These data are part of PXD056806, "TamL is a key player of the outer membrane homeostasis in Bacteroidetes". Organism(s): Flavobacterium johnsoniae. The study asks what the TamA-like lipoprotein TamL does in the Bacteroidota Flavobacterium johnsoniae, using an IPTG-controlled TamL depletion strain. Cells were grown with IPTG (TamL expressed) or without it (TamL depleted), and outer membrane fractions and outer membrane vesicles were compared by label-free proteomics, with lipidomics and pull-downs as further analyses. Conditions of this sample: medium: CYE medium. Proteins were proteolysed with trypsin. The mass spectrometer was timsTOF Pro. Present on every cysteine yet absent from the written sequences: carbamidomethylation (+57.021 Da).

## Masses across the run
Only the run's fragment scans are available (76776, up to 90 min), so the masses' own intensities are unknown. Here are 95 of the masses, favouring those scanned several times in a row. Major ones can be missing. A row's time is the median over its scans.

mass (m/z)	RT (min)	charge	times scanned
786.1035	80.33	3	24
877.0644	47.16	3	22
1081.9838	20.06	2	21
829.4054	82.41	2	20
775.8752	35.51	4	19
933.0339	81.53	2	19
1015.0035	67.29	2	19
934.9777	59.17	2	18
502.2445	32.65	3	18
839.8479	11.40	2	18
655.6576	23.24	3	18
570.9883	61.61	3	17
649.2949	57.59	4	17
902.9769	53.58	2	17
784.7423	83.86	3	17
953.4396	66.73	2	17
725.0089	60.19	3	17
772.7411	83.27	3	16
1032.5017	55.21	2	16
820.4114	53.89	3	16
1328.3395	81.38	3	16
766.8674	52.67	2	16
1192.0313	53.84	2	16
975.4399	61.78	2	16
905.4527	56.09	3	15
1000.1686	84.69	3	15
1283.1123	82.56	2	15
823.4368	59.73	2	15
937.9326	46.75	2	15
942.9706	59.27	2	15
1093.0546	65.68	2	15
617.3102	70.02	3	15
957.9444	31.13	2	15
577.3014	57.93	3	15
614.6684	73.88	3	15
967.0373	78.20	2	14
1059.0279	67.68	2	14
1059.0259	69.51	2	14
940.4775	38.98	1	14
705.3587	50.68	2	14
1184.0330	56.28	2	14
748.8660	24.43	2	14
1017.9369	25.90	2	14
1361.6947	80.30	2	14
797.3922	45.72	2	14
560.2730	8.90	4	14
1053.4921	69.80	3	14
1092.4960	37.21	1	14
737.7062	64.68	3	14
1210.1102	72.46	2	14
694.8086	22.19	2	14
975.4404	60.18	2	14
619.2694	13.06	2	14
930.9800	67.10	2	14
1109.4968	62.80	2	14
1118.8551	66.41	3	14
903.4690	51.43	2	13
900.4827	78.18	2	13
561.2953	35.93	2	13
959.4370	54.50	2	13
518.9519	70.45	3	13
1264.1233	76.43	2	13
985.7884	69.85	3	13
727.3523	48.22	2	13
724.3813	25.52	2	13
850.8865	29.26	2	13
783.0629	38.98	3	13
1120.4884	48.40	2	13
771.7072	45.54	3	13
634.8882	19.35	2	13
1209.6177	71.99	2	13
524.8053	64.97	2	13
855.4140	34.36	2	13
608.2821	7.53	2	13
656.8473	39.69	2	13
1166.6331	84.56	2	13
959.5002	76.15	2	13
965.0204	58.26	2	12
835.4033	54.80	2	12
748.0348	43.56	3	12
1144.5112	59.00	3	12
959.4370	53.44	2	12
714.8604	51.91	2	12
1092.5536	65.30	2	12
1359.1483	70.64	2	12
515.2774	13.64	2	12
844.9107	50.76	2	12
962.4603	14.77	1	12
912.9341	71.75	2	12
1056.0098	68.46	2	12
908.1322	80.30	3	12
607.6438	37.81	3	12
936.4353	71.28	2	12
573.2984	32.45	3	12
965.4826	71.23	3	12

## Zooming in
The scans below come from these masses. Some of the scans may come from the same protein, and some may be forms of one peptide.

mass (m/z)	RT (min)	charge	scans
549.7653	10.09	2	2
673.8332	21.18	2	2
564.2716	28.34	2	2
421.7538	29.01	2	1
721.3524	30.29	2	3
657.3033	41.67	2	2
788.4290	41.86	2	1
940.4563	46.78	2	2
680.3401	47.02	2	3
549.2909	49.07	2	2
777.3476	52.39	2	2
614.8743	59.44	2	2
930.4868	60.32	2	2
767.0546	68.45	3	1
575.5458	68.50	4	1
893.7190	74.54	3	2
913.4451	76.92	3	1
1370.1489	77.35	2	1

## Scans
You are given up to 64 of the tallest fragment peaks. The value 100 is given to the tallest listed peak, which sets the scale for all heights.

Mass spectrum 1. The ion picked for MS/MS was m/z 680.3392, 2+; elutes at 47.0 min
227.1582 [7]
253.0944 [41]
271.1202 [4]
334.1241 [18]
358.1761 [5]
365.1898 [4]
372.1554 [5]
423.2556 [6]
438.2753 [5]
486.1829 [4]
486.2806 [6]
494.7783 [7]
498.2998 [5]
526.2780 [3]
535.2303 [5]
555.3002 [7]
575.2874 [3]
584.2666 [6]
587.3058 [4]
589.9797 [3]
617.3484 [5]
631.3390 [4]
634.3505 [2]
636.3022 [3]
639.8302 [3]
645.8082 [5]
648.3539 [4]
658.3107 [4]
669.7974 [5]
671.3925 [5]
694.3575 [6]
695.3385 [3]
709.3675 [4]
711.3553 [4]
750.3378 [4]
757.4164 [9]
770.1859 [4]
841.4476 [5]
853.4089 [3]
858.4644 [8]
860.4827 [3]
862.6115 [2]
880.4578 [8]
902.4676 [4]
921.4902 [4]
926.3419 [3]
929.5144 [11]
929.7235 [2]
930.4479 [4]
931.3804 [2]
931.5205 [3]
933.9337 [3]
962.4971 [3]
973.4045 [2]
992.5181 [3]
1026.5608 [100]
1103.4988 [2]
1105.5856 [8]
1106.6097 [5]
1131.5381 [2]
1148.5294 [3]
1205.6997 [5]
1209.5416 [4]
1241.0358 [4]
Peak identities: y5+ (631.3390) | y8+ (858.4644) | y9+ (929.5144) | y10+ (1026.5608) | y11++ (587.3058) | b2+ (334.1241) | y8-NH3+ (841.4476) | y11-CH4SO++ (555.3002) | internal-EQN (372.1554)
Top candidate: WM[+15.9949]PAGGIEQNIK, 90%

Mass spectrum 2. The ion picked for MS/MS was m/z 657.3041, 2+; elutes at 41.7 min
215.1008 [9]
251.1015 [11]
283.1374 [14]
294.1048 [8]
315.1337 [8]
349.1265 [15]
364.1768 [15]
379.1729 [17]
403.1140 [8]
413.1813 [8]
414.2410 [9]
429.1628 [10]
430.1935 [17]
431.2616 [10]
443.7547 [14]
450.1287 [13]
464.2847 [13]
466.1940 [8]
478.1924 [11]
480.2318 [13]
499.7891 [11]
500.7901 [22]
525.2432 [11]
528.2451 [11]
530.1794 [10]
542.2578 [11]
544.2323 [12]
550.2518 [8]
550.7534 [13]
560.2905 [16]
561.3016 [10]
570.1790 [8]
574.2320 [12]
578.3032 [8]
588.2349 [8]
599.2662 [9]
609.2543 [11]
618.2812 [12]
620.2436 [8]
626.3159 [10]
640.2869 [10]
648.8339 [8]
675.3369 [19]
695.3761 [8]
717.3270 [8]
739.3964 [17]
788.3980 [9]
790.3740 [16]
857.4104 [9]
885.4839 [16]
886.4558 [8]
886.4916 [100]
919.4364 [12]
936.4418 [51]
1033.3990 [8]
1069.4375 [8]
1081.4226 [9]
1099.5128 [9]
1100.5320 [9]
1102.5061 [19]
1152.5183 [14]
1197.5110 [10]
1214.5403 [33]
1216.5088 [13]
Peak identities: y4+ (431.2616) | y8+ (936.4418) | y9+ (1099.5128) | y9++ (550.2518) | y10+ (1214.5403) | b2+ (215.1008) | b4+ (525.2432) | y4-NH3+ (414.2410) | y10-NH3+ (1197.5110) | y10-NH3++ (599.2662)
Top candidate: VDYFDNEGNIK, 99%

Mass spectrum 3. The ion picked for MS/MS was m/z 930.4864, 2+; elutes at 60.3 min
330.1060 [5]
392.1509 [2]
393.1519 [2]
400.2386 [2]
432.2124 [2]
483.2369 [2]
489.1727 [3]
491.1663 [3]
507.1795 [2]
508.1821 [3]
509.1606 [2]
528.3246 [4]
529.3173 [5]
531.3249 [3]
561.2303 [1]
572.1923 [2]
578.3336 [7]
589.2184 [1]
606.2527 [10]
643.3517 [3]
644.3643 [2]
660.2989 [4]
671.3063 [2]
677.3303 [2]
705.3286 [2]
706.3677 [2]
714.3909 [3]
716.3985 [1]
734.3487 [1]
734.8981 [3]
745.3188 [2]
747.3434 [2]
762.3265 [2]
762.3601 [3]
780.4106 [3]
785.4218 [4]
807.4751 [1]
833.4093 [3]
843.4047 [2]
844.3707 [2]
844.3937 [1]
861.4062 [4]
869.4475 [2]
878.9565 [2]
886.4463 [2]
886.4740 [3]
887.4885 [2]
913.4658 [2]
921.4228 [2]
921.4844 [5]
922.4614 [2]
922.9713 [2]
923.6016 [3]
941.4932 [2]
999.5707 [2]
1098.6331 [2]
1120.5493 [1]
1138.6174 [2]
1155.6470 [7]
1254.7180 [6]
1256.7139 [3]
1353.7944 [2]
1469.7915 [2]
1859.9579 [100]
Peak identities: y5+ (528.3246) | y6+ (643.3517) | y7+ (714.3909) | y8+ (785.4218) | y9+ (886.4740) | y10+ (999.5707) | y11+ (1098.6331) | y12+ (1155.6470) | y12++ (578.3336) | y13+ (1254.7180) | y14+ (1353.7944) | y15++ (734.8981) | b3+ (392.1509) | b4+ (507.1795) | b5+ (606.2527) | b6+ (705.3286) | b7+ (762.3265) | b8+ (861.4062) | y9-NH3+ (869.4475) | y12-NH3+ (1138.6174) | b4-H2O+ (489.1727) | b5-NH3+ (589.2184) | b7-NH3+ (745.3188) | b8-H2O+ (843.4047) | b8-NH3+ (844.3937) | a7+ (734.3487) | a8+ (833.4093) | precursor-H2O++ (921.4844) | precursor+ (1859.9579)
Top candidate: NNYDVVGVITAADKPAGR, 99%

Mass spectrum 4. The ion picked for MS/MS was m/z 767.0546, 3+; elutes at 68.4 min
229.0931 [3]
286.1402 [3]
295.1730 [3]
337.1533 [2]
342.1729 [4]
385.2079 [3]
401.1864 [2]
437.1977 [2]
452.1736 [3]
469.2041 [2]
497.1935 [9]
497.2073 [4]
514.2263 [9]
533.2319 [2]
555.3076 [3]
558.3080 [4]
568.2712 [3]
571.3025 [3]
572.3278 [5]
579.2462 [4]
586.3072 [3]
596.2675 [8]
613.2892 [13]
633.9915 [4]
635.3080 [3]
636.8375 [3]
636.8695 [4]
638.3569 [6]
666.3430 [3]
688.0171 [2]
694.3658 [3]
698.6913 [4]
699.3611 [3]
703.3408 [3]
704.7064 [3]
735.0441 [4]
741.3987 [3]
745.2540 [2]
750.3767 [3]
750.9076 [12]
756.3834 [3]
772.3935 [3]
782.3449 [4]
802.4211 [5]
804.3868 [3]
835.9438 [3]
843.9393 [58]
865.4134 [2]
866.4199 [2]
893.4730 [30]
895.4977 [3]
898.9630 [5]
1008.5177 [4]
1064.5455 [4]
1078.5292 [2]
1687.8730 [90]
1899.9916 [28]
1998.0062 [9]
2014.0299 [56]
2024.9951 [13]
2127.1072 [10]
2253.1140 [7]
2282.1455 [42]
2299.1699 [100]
Peak identities: y5+ (558.3080) | y7+ (802.4211) | y10++ (572.3278) | y11++ (636.8375) | y12++ (694.3658) | y13++ (750.9076) | y14++ (843.9393) | y15++ (893.4730) | y16+ (1899.9916) | y17+ (2014.0299) | y18+ (2127.1072) | b3+ (286.1402) | b5+ (514.2263) | b6+ (613.2892) | b5-NH3+ (497.1935) | b6-NH3+ (596.2675) | b7-NH3+ (782.3449) | precursor+ (2299.1699)
Top candidate: GDINNVWLDEGKRPFWAGPK, 99%

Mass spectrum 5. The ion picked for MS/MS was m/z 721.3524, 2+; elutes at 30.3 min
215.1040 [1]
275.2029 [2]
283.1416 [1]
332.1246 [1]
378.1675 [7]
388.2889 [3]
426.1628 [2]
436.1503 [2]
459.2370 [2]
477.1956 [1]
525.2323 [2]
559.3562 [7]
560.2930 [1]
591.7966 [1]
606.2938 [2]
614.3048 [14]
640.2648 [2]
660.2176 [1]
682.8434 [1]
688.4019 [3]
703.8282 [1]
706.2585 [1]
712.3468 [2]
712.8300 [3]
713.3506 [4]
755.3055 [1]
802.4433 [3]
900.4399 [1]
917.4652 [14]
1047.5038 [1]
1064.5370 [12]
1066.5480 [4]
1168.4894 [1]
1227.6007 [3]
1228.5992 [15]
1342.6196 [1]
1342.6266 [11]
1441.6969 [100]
Compared with scan 2, this peptide measures about 128.10 Da heavier. Shared peaks include that scan's b2+ and b4+. Shifted by that mass, divided by the ion's charge: that scan's y4+ to 559.3562 (y5+ here), y8+ to 1064.5370 (y9+ here), y9+ to 1227.6007 (y10+ here), y9++ to 614.3048 (y10++ here), y10+ to 1342.6266 (y11+ here).
Peak identities: y2+ (275.2029) | y3+ (388.2889) | y5+ (559.3562) | y6+ (688.4019) | y7+ (802.4433) | y8+ (917.4652) | y8++ (459.2370) | y9+ (1064.5370) | y10+ (1227.6007) | y10++ (614.3048) | y11+ (1342.6266) | b2+ (215.1040) | b3+ (378.1675) | b4+ (525.2323) | b5+ (640.2648) | y8-NH3+ (900.4399) | y9-NH3+ (1047.5038) | precursor-H2O++ (712.3468) | precursor-NH3++ (712.8300) | precursor+ (1441.6969) | internal-DYF (426.1628)
Top candidate: VDYFDNEGNIKK, 99%

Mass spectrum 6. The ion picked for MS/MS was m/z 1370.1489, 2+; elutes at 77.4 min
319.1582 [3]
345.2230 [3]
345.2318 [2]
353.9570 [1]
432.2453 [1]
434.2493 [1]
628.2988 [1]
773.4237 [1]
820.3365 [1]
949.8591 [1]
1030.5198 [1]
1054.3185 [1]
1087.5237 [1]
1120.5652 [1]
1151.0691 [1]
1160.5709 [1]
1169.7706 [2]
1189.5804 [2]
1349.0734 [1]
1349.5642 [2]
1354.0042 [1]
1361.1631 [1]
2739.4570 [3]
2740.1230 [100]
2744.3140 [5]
Peak identities: y3+ (319.1582) | y4+ (432.2453) | y11+ (1030.5198) | y12+ (1087.5237) | precursor-H2O++ (1361.1631)
Top candidate: AGYMPVNFLTDNDITGGNSGSPVLN[+0.9840]GK, 50%

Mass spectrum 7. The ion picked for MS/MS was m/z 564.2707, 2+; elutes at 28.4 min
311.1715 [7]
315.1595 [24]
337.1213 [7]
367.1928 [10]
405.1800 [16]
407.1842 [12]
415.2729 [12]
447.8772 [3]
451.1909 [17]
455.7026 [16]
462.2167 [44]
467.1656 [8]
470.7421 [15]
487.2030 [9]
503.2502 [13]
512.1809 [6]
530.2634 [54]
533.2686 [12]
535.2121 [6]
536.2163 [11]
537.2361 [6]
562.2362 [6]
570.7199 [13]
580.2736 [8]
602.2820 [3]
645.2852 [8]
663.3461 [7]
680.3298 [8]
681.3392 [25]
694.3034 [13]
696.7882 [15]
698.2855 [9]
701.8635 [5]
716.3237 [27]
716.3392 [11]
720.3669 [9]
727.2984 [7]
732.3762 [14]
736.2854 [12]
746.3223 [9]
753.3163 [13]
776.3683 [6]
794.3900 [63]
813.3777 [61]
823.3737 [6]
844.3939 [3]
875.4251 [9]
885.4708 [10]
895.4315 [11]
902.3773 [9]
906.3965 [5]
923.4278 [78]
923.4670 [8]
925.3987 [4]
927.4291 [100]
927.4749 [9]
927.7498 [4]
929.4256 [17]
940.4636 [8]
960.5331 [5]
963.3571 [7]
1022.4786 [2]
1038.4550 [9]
Peak identities: y9+ (902.3773) | b5+ (533.2686) | b6+ (680.3298) | b8+ (794.3900) | b9+ (923.4278) | b9++ (462.2167) | b10+ (1022.4786) | b8-H2O+ (776.3683) | b9-NH3+ (906.3965) | a9+ (895.4315)
Top candidate: KPYSGFGGEVS, 98%

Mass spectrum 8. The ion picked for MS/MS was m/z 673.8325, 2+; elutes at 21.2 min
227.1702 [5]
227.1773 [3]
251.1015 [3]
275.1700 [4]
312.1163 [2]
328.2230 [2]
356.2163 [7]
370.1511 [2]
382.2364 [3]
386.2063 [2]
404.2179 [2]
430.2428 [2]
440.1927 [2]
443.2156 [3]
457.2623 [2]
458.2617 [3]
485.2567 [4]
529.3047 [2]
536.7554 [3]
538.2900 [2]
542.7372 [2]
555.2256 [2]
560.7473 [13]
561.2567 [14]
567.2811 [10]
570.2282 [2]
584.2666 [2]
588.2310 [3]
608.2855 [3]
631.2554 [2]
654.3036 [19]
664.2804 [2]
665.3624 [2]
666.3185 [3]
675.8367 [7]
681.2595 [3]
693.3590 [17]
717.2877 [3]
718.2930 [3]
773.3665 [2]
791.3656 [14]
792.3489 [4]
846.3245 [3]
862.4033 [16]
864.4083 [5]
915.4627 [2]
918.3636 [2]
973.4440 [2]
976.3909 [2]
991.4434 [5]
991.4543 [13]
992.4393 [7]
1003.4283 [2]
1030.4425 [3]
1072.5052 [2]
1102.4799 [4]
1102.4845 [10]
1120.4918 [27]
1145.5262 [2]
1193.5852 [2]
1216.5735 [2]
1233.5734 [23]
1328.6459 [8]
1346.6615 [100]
Peak identities: y3+ (275.1700) | y4+ (404.2179) | y5+ (567.2811) | y6+ (654.3036) | y7+ (791.3656) | y8+ (862.4033) | y9+ (991.4434) | y10+ (1120.4918) | y10++ (560.7473) | y11+ (1233.5734) | b2+ (227.1773) | b3+ (356.2163) | b4+ (485.2567) | b6+ (693.3590) | b9+ (1072.5052) | b9++ (536.7554) | y4-H2O+ (386.2063) | y7-H2O+ (773.3665) | y9-H2O+ (973.4440) | y10-H2O+ (1102.4799) | y11-H2O++ (608.2855) | b5-H2O+ (538.2900) | a3+ (328.2230) | a4+ (457.2623) | a6+ (665.3624) | precursor+ (1346.6615) | internal-SY (251.1015) | internal-LEEA (443.2156) | y9+ 13C (992.4393)
Top candidate: LLEEAHSYEAGK, 99%

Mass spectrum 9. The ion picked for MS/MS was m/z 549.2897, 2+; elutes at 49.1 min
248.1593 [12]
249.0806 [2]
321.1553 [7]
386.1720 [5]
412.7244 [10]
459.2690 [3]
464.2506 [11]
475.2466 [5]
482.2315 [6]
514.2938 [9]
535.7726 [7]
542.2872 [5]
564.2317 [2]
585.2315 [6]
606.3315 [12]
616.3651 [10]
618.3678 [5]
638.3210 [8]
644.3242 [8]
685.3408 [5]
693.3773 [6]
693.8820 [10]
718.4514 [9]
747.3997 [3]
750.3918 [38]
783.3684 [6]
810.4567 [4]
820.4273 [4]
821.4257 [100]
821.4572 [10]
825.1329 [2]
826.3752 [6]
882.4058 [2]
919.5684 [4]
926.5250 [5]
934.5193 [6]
Peak identities: y4+ (459.2690) | y5+ (606.3315) | y6+ (693.3773) | y7+ (750.3918) | y8+ (821.4257) | y9+ (934.5193)
Top candidate: YIAGSFGLNR, 80%; alternatively YLAGSFGLNR, 20%
The sequence fits with Ile and with Leu.

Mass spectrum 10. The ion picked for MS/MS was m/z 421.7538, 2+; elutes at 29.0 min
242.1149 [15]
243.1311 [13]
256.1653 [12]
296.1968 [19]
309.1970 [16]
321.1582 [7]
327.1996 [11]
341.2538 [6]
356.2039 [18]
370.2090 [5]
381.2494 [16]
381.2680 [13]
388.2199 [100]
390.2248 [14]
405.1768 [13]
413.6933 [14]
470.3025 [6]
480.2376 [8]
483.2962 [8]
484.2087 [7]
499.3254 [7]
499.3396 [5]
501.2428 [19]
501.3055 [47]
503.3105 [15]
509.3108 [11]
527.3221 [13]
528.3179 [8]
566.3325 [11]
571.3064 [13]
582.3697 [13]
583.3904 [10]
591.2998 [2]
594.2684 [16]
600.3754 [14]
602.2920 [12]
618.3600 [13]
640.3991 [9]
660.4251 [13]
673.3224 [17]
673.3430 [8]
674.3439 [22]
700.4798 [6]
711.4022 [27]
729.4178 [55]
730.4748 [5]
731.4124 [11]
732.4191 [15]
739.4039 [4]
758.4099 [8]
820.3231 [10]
Peak identities: y4+ (388.2199) | y5+ (501.3055) | y6+ (600.3754) | y7+ (729.4178) | b2+ (243.1311) | b5+ (583.3904) | b6+ (640.3991) | y3-H2O+ (242.1149) | y4-H2O+ (370.2090) | y5-H2O+ (483.2962) | y6-H2O+ (582.3697) | y7-H2O+ (711.4022) | y7-H2O++ (356.2039) | internal-VIK (341.2538) | internal-EVIK (470.3025)
Top candidate: IEVIKGPS, 98%

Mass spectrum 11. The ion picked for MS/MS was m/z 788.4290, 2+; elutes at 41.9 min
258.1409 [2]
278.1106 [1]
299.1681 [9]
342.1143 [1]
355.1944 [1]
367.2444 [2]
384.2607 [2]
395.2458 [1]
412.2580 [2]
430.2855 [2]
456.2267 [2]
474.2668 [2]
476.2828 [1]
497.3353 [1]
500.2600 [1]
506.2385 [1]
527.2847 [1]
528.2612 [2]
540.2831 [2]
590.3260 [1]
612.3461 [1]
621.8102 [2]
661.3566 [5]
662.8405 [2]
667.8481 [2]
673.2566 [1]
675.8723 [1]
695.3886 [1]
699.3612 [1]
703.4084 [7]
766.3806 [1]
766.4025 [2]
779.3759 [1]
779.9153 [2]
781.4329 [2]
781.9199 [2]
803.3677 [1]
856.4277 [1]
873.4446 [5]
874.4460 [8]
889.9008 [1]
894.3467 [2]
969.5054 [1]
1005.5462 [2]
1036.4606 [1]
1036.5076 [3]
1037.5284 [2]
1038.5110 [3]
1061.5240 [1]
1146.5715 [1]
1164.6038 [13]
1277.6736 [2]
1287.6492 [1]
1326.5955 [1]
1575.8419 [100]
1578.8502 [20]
Peak identities: y4+ (476.2828) | y5+ (590.3260) | y6+ (661.3566) | y8+ (873.4446) | y9+ (1036.5076) | y10+ (1164.6038) | y11+ (1277.6736) | b3+ (299.1681) | b4+ (412.2580) | b6+ (703.4084) | y8-NH3+ (856.4277) | y10-H2O+ (1146.5715) | b9-NH3+ (969.5054) | a4+ (384.2607) | precursor-NH3++ (779.9153) | precursor+ (1575.8419)
Top candidate: LNAIKYPDANSTLR, 99%

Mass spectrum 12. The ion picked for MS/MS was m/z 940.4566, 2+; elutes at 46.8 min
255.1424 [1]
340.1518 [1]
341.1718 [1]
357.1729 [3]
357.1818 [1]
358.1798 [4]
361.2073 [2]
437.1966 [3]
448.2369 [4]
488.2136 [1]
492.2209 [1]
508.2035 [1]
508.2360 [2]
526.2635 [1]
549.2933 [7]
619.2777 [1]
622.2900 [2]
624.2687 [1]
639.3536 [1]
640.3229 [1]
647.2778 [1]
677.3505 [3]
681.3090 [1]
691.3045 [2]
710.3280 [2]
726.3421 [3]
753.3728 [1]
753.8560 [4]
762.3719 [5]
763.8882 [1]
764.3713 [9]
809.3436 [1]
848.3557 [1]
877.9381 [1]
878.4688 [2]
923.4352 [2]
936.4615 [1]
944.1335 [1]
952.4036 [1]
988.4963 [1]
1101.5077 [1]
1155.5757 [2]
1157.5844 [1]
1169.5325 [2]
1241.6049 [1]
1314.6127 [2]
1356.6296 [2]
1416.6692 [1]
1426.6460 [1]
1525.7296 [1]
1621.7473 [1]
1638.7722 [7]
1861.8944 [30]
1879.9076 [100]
Peak identities: y3+ (361.2073) | y4+ (448.2369) | y5+ (549.2933) | y6+ (677.3505) | y7+ (764.3713) | y11+ (1241.6049) | y14++ (762.3719) | y15+ (1638.7722) | b3+ (357.1729) | b7+ (726.3421) | y14-H2O++ (753.3728) | y14-NH3++ (753.8560) | y15-NH3+ (1621.7473) | b3-NH3+ (340.1518) | b4-NH3+ (437.1966) | b5-NH3+ (508.2360) | b6-NH3+ (622.2900) | b12-NH3+ (1314.6127) | precursor+ (1879.9076) | internal-PANSYN (647.2778)
Top candidate: QLDPANSYNLSQTSVDK, 99%

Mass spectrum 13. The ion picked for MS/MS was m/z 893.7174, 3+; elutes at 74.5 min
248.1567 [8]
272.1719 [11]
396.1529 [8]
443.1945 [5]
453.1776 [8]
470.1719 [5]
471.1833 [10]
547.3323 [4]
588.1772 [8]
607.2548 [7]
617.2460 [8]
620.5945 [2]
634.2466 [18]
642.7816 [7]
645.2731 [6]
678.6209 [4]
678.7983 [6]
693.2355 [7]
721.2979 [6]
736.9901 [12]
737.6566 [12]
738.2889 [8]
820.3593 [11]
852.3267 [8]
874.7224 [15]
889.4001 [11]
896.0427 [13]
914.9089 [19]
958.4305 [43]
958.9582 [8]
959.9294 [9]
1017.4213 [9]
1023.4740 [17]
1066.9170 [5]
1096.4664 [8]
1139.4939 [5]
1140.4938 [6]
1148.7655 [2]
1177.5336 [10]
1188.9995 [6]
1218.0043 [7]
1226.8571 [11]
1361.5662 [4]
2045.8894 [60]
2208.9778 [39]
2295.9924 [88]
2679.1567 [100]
Peak identities: y2+ (248.1567) | y4+ (547.3323) | y17+ (2045.8894) | y17++ (1023.4740) | y18+ (2208.9778) | y19+ (2295.9924) | y20+++ (820.3593) | b4+ (471.1833) | b5+ (634.2466) | b7+ (852.3267) | b18++ (1066.9170) | y18-NH3++ (1096.4664) | y19-H2O++ (1139.4939) | b4-H2O+ (453.1776) | a4+ (443.1945) | precursor+ (2679.1567)
Top candidate: GYYSYMSDNEDGNRDFAFWITK, 90%

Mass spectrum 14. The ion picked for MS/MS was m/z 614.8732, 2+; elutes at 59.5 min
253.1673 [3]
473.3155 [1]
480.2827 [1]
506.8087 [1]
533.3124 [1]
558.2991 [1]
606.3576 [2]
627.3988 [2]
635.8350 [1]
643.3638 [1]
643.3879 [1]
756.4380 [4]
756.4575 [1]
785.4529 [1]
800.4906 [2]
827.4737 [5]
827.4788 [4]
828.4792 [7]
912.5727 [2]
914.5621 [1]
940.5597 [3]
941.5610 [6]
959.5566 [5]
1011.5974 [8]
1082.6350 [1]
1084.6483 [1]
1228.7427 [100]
Peak identities: y9+ (959.5566) | y9++ (480.2827) | b5+ (627.3988) | b6+ (756.4380) | b7+ (827.4788) | b8+ (940.5597) | b9+ (1011.5974) | b10+ (1082.6350) | b2-NH3+ (253.1673) | b10-NH3++ (533.3124) | a8+ (912.5727) | precursor-NH3++ (606.3576) | precursor+ (1228.7427)
Top candidate: LRPIFEAIAAK, 99%

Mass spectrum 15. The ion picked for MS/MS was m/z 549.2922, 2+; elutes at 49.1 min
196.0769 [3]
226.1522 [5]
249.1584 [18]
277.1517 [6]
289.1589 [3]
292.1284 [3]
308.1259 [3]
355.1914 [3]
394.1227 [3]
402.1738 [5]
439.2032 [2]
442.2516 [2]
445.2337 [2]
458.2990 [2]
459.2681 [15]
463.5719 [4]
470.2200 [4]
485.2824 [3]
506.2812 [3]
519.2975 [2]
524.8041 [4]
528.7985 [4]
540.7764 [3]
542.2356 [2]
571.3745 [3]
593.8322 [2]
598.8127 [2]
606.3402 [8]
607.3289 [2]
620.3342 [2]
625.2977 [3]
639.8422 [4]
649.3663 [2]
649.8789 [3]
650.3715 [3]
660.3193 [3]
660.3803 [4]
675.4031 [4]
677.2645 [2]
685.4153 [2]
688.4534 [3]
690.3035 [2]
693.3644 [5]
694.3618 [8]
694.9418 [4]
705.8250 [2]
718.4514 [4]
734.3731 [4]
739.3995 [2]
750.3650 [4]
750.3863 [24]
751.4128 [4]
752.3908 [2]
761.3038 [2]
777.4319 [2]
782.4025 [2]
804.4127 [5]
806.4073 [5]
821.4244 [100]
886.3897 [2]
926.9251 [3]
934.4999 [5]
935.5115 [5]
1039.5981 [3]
Peak identities: y2+ (289.1589) | y4+ (459.2681) | y5+ (606.3402) | y6+ (693.3644) | y7+ (750.3863) | y8+ (821.4244) | y9+ (934.4999) | b2+ (277.1517) | y8-NH3+ (804.4127) | a2+ (249.1584) | precursor-NH3++ (540.7764) | internal-GSF (292.1284) | y9+ 13C (935.5115)
Top candidate: YIAGSFGLNR, 80%; alternatively YLAGSFGLNR, 20%
The sequence fits with Ile and with Leu.

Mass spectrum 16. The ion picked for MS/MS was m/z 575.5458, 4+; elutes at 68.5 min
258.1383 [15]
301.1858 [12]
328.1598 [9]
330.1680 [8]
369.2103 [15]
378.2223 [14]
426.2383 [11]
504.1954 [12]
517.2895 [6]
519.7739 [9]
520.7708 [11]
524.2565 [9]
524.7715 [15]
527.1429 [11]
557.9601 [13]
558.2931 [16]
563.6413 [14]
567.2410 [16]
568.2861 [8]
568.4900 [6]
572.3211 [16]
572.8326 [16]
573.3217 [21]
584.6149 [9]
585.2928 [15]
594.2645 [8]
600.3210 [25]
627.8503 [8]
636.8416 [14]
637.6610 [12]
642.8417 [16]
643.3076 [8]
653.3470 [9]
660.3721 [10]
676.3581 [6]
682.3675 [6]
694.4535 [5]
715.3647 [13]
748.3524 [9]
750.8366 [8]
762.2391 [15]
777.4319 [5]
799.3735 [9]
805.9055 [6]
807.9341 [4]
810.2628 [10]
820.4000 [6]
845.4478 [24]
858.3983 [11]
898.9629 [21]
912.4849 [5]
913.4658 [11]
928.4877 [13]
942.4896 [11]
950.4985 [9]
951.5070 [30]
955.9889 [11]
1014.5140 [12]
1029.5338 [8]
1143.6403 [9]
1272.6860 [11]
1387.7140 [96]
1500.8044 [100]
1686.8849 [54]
Peak identities: y3+ (301.1858) | y5+ (558.2931) | y10+ (1143.6403) | y10++ (572.3211) | y11+ (1272.6860) | y11++ (636.8416) | y12+ (1387.7140) | y13+ (1500.8044) | y14+ (1686.8849) | y16++ (950.4985) | b7+ (799.3735) | b16+++ (643.3076) | y11-H2O++ (627.8503) | internal-NNV (328.1598)
Top candidate: GDINNVWLDEGKRPFWAGPK, 90%

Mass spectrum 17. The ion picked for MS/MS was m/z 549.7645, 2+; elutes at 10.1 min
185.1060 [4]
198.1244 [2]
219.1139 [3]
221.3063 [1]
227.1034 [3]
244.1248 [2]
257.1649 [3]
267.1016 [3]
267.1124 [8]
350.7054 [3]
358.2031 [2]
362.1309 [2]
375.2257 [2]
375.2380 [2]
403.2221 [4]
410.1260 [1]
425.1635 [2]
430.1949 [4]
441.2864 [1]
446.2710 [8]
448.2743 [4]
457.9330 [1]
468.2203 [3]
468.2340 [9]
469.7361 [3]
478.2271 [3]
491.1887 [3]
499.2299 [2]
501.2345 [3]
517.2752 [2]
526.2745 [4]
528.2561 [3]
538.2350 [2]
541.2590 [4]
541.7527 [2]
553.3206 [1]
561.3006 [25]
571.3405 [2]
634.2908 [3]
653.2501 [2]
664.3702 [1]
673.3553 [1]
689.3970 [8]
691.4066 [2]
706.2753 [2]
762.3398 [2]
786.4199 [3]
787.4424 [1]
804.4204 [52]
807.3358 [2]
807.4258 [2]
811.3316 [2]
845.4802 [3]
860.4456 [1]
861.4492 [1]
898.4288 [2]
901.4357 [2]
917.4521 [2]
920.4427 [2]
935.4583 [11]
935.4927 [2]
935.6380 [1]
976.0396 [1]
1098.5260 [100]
Peak identities: y3+ (375.2380) | y4+ (446.2710) | y5+ (561.3006) | y6+ (689.3970) | y7+ (804.4204) | y8+ (935.4583) | y8++ (468.2340) | b4+ (538.2350) | b5+ (653.2501) | y2-NH3+ (257.1649) | y3-NH3+ (358.2031) | y7-H2O+ (786.4199) | y8-H2O+ (917.4521) | b6-H2O+ (706.2753) | b7-H2O+ (807.3358) | a2+ (267.1124) | precursor-NH3++ (541.2590) | precursor+ (1098.5260) | internal-DKDA (430.1949)
Top candidate: YMDKDATVR, 99%

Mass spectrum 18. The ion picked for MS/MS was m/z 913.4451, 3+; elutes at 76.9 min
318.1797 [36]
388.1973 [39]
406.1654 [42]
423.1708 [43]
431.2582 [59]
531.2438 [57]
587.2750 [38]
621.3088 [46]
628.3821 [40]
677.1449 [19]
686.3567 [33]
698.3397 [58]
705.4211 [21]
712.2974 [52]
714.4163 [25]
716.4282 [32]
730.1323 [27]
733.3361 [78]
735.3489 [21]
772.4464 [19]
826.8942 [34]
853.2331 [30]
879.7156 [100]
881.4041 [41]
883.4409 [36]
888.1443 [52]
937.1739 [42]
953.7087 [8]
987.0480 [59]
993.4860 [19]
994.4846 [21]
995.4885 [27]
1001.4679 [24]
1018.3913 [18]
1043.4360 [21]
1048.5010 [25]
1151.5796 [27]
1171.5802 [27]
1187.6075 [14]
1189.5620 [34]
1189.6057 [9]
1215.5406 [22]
Peak identities: y3+ (318.1797) | y4+ (431.2582) | y7+ (714.4163) | y13+ (1187.6075) | b4+ (423.1708) | b7+ (733.3361) | b9+ (993.4860) | y20-H2O++ (994.4846)
Top candidate: AGYMPVNFLTDNDITGGNSGSPVLNGK, 90%

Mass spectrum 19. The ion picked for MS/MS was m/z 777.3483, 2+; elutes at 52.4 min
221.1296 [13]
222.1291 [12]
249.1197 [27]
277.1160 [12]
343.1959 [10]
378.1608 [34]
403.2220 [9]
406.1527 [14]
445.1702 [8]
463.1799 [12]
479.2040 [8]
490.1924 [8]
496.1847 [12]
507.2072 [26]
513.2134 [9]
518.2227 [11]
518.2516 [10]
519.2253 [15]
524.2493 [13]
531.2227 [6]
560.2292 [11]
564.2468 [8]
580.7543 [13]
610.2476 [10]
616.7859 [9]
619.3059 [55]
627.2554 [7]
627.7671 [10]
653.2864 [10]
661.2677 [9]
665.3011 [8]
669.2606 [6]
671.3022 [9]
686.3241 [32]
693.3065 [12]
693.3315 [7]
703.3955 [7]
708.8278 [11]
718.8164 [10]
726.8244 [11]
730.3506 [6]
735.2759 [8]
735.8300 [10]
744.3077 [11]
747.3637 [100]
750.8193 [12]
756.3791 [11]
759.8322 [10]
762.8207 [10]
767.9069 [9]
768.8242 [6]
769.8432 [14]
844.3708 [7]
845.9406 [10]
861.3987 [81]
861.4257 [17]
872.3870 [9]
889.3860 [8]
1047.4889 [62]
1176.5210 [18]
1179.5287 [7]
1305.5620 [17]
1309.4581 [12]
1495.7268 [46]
Peak identities: y3+ (403.2220) | y4+ (518.2516) | y5+ (619.3059) | y6+ (747.3637) | y7+ (861.3987) | y8+ (1047.4889) | y8++ (524.2493) | y9+ (1176.5210) | y10+ (1305.5620) | y10++ (653.2864) | y11++ (726.8244) | b2+ (249.1197) | b3+ (378.1608) | b4+ (507.2072) | y6-NH3+ (730.3506) | y7-NH3+ (844.3708) | a2+ (221.1296) | precursor-NH3++ (768.8242) | internal-FE (277.1160) | internal-EEW (445.1702)
Top candidate: TFEEWNQTDDLR, 99%

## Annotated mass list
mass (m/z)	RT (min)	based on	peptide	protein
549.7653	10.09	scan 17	YMDKDATVR	Dipeptidyl-peptidase (A5FMW8)
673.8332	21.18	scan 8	LLEEAHSYEAGK	fmt
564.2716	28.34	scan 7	KPYSGFGGEVS	TonB-dependent siderophore receptor (A5FHK9)
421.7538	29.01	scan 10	IEVIKGPS	TonB-dependent siderophore receptor (A5FHK9)
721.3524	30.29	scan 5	VDYFDNEGNIKK	TonB-dependent siderophore receptor (A5FHK9)
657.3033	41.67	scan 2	VDYFDNEGNIK	TonB-dependent siderophore receptor (A5FHK9)
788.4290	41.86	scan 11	LNAIKYPDANSTLR	Dipeptidyl-peptidase (A5FMW8)
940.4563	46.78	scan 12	QLDPANSYNLSQTSVDK	TonB-dependent siderophore receptor (A5FHK9)
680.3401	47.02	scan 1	WM[+15.9949]PAGGIEQNIK	Dipeptidyl-peptidase (A5FMW8)
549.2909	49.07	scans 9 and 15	YIAGSFGLNR (I or L uncertain)	TonB-dependent siderophore receptor (A5FHK9)
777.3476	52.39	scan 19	TFEEWNQTDDLR	6-phosphogluconate dehydrogenase, decarboxylating (A5FAH3)
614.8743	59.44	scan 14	LRPIFEAIAAK	6-phosphogluconate dehydrogenase, decarboxylating (A5FAH3)
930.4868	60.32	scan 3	NNYDVVGVITAADKPAGR	fmt
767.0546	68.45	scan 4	GDINNVWLDEGKRPFWAGPK	TonB-dependent siderophore receptor (A5FHK9)
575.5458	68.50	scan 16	GDINNVWLDEGKRPFWAGPK	TonB-dependent siderophore receptor (A5FHK9)
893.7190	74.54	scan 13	GYYSYMSDNEDGNRDFAFWITK	TonB-dependent siderophore receptor (A5FHK9)
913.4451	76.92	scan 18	AGYMPVNFLTDNDITGGNSGSPVLNGK	Dipeptidyl-peptidase (A5FMW8)
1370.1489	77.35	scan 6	AGYMPVNFLTDNDITGGNSGSPVLN[+0.9840]GK (only a guess)	Dipeptidyl-peptidase (A5FMW8), if the peptide is right

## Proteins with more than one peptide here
- Scans 1, 11, 17 and 18: 4 peptides of Dipeptidyl-peptidase (Fjoh_0416, A5FMW8). These scans cover residues 275-286, 306-314, 557-570 and 631-657 of its 714 residues. Scan 6 may belong here too.
- Scans 2, 4, 5, 7, 9, 10, 12, 13, 15 and 16: 8 peptides of TonB-dependent siderophore receptor (Fjoh_2282, A5FHK9). These scans cover residues 223-230, 251-271, 407-428, 487-503, 542-553 and 691-710 of its 809 residues.
- Scans 3 and 8: 2 peptides of Methionyl-tRNA formyltransferase (fmt, A5FNN7). These scans cover residues 25-42 and 256-267 of its 315 residues.
- Scans 14 and 19: 2 peptides of 6-phosphogluconate dehydrogenase, decarboxylating (Fjoh_4799, A5FAH3). These scans cover residues 153-163 and 218-229 of its 469 residues.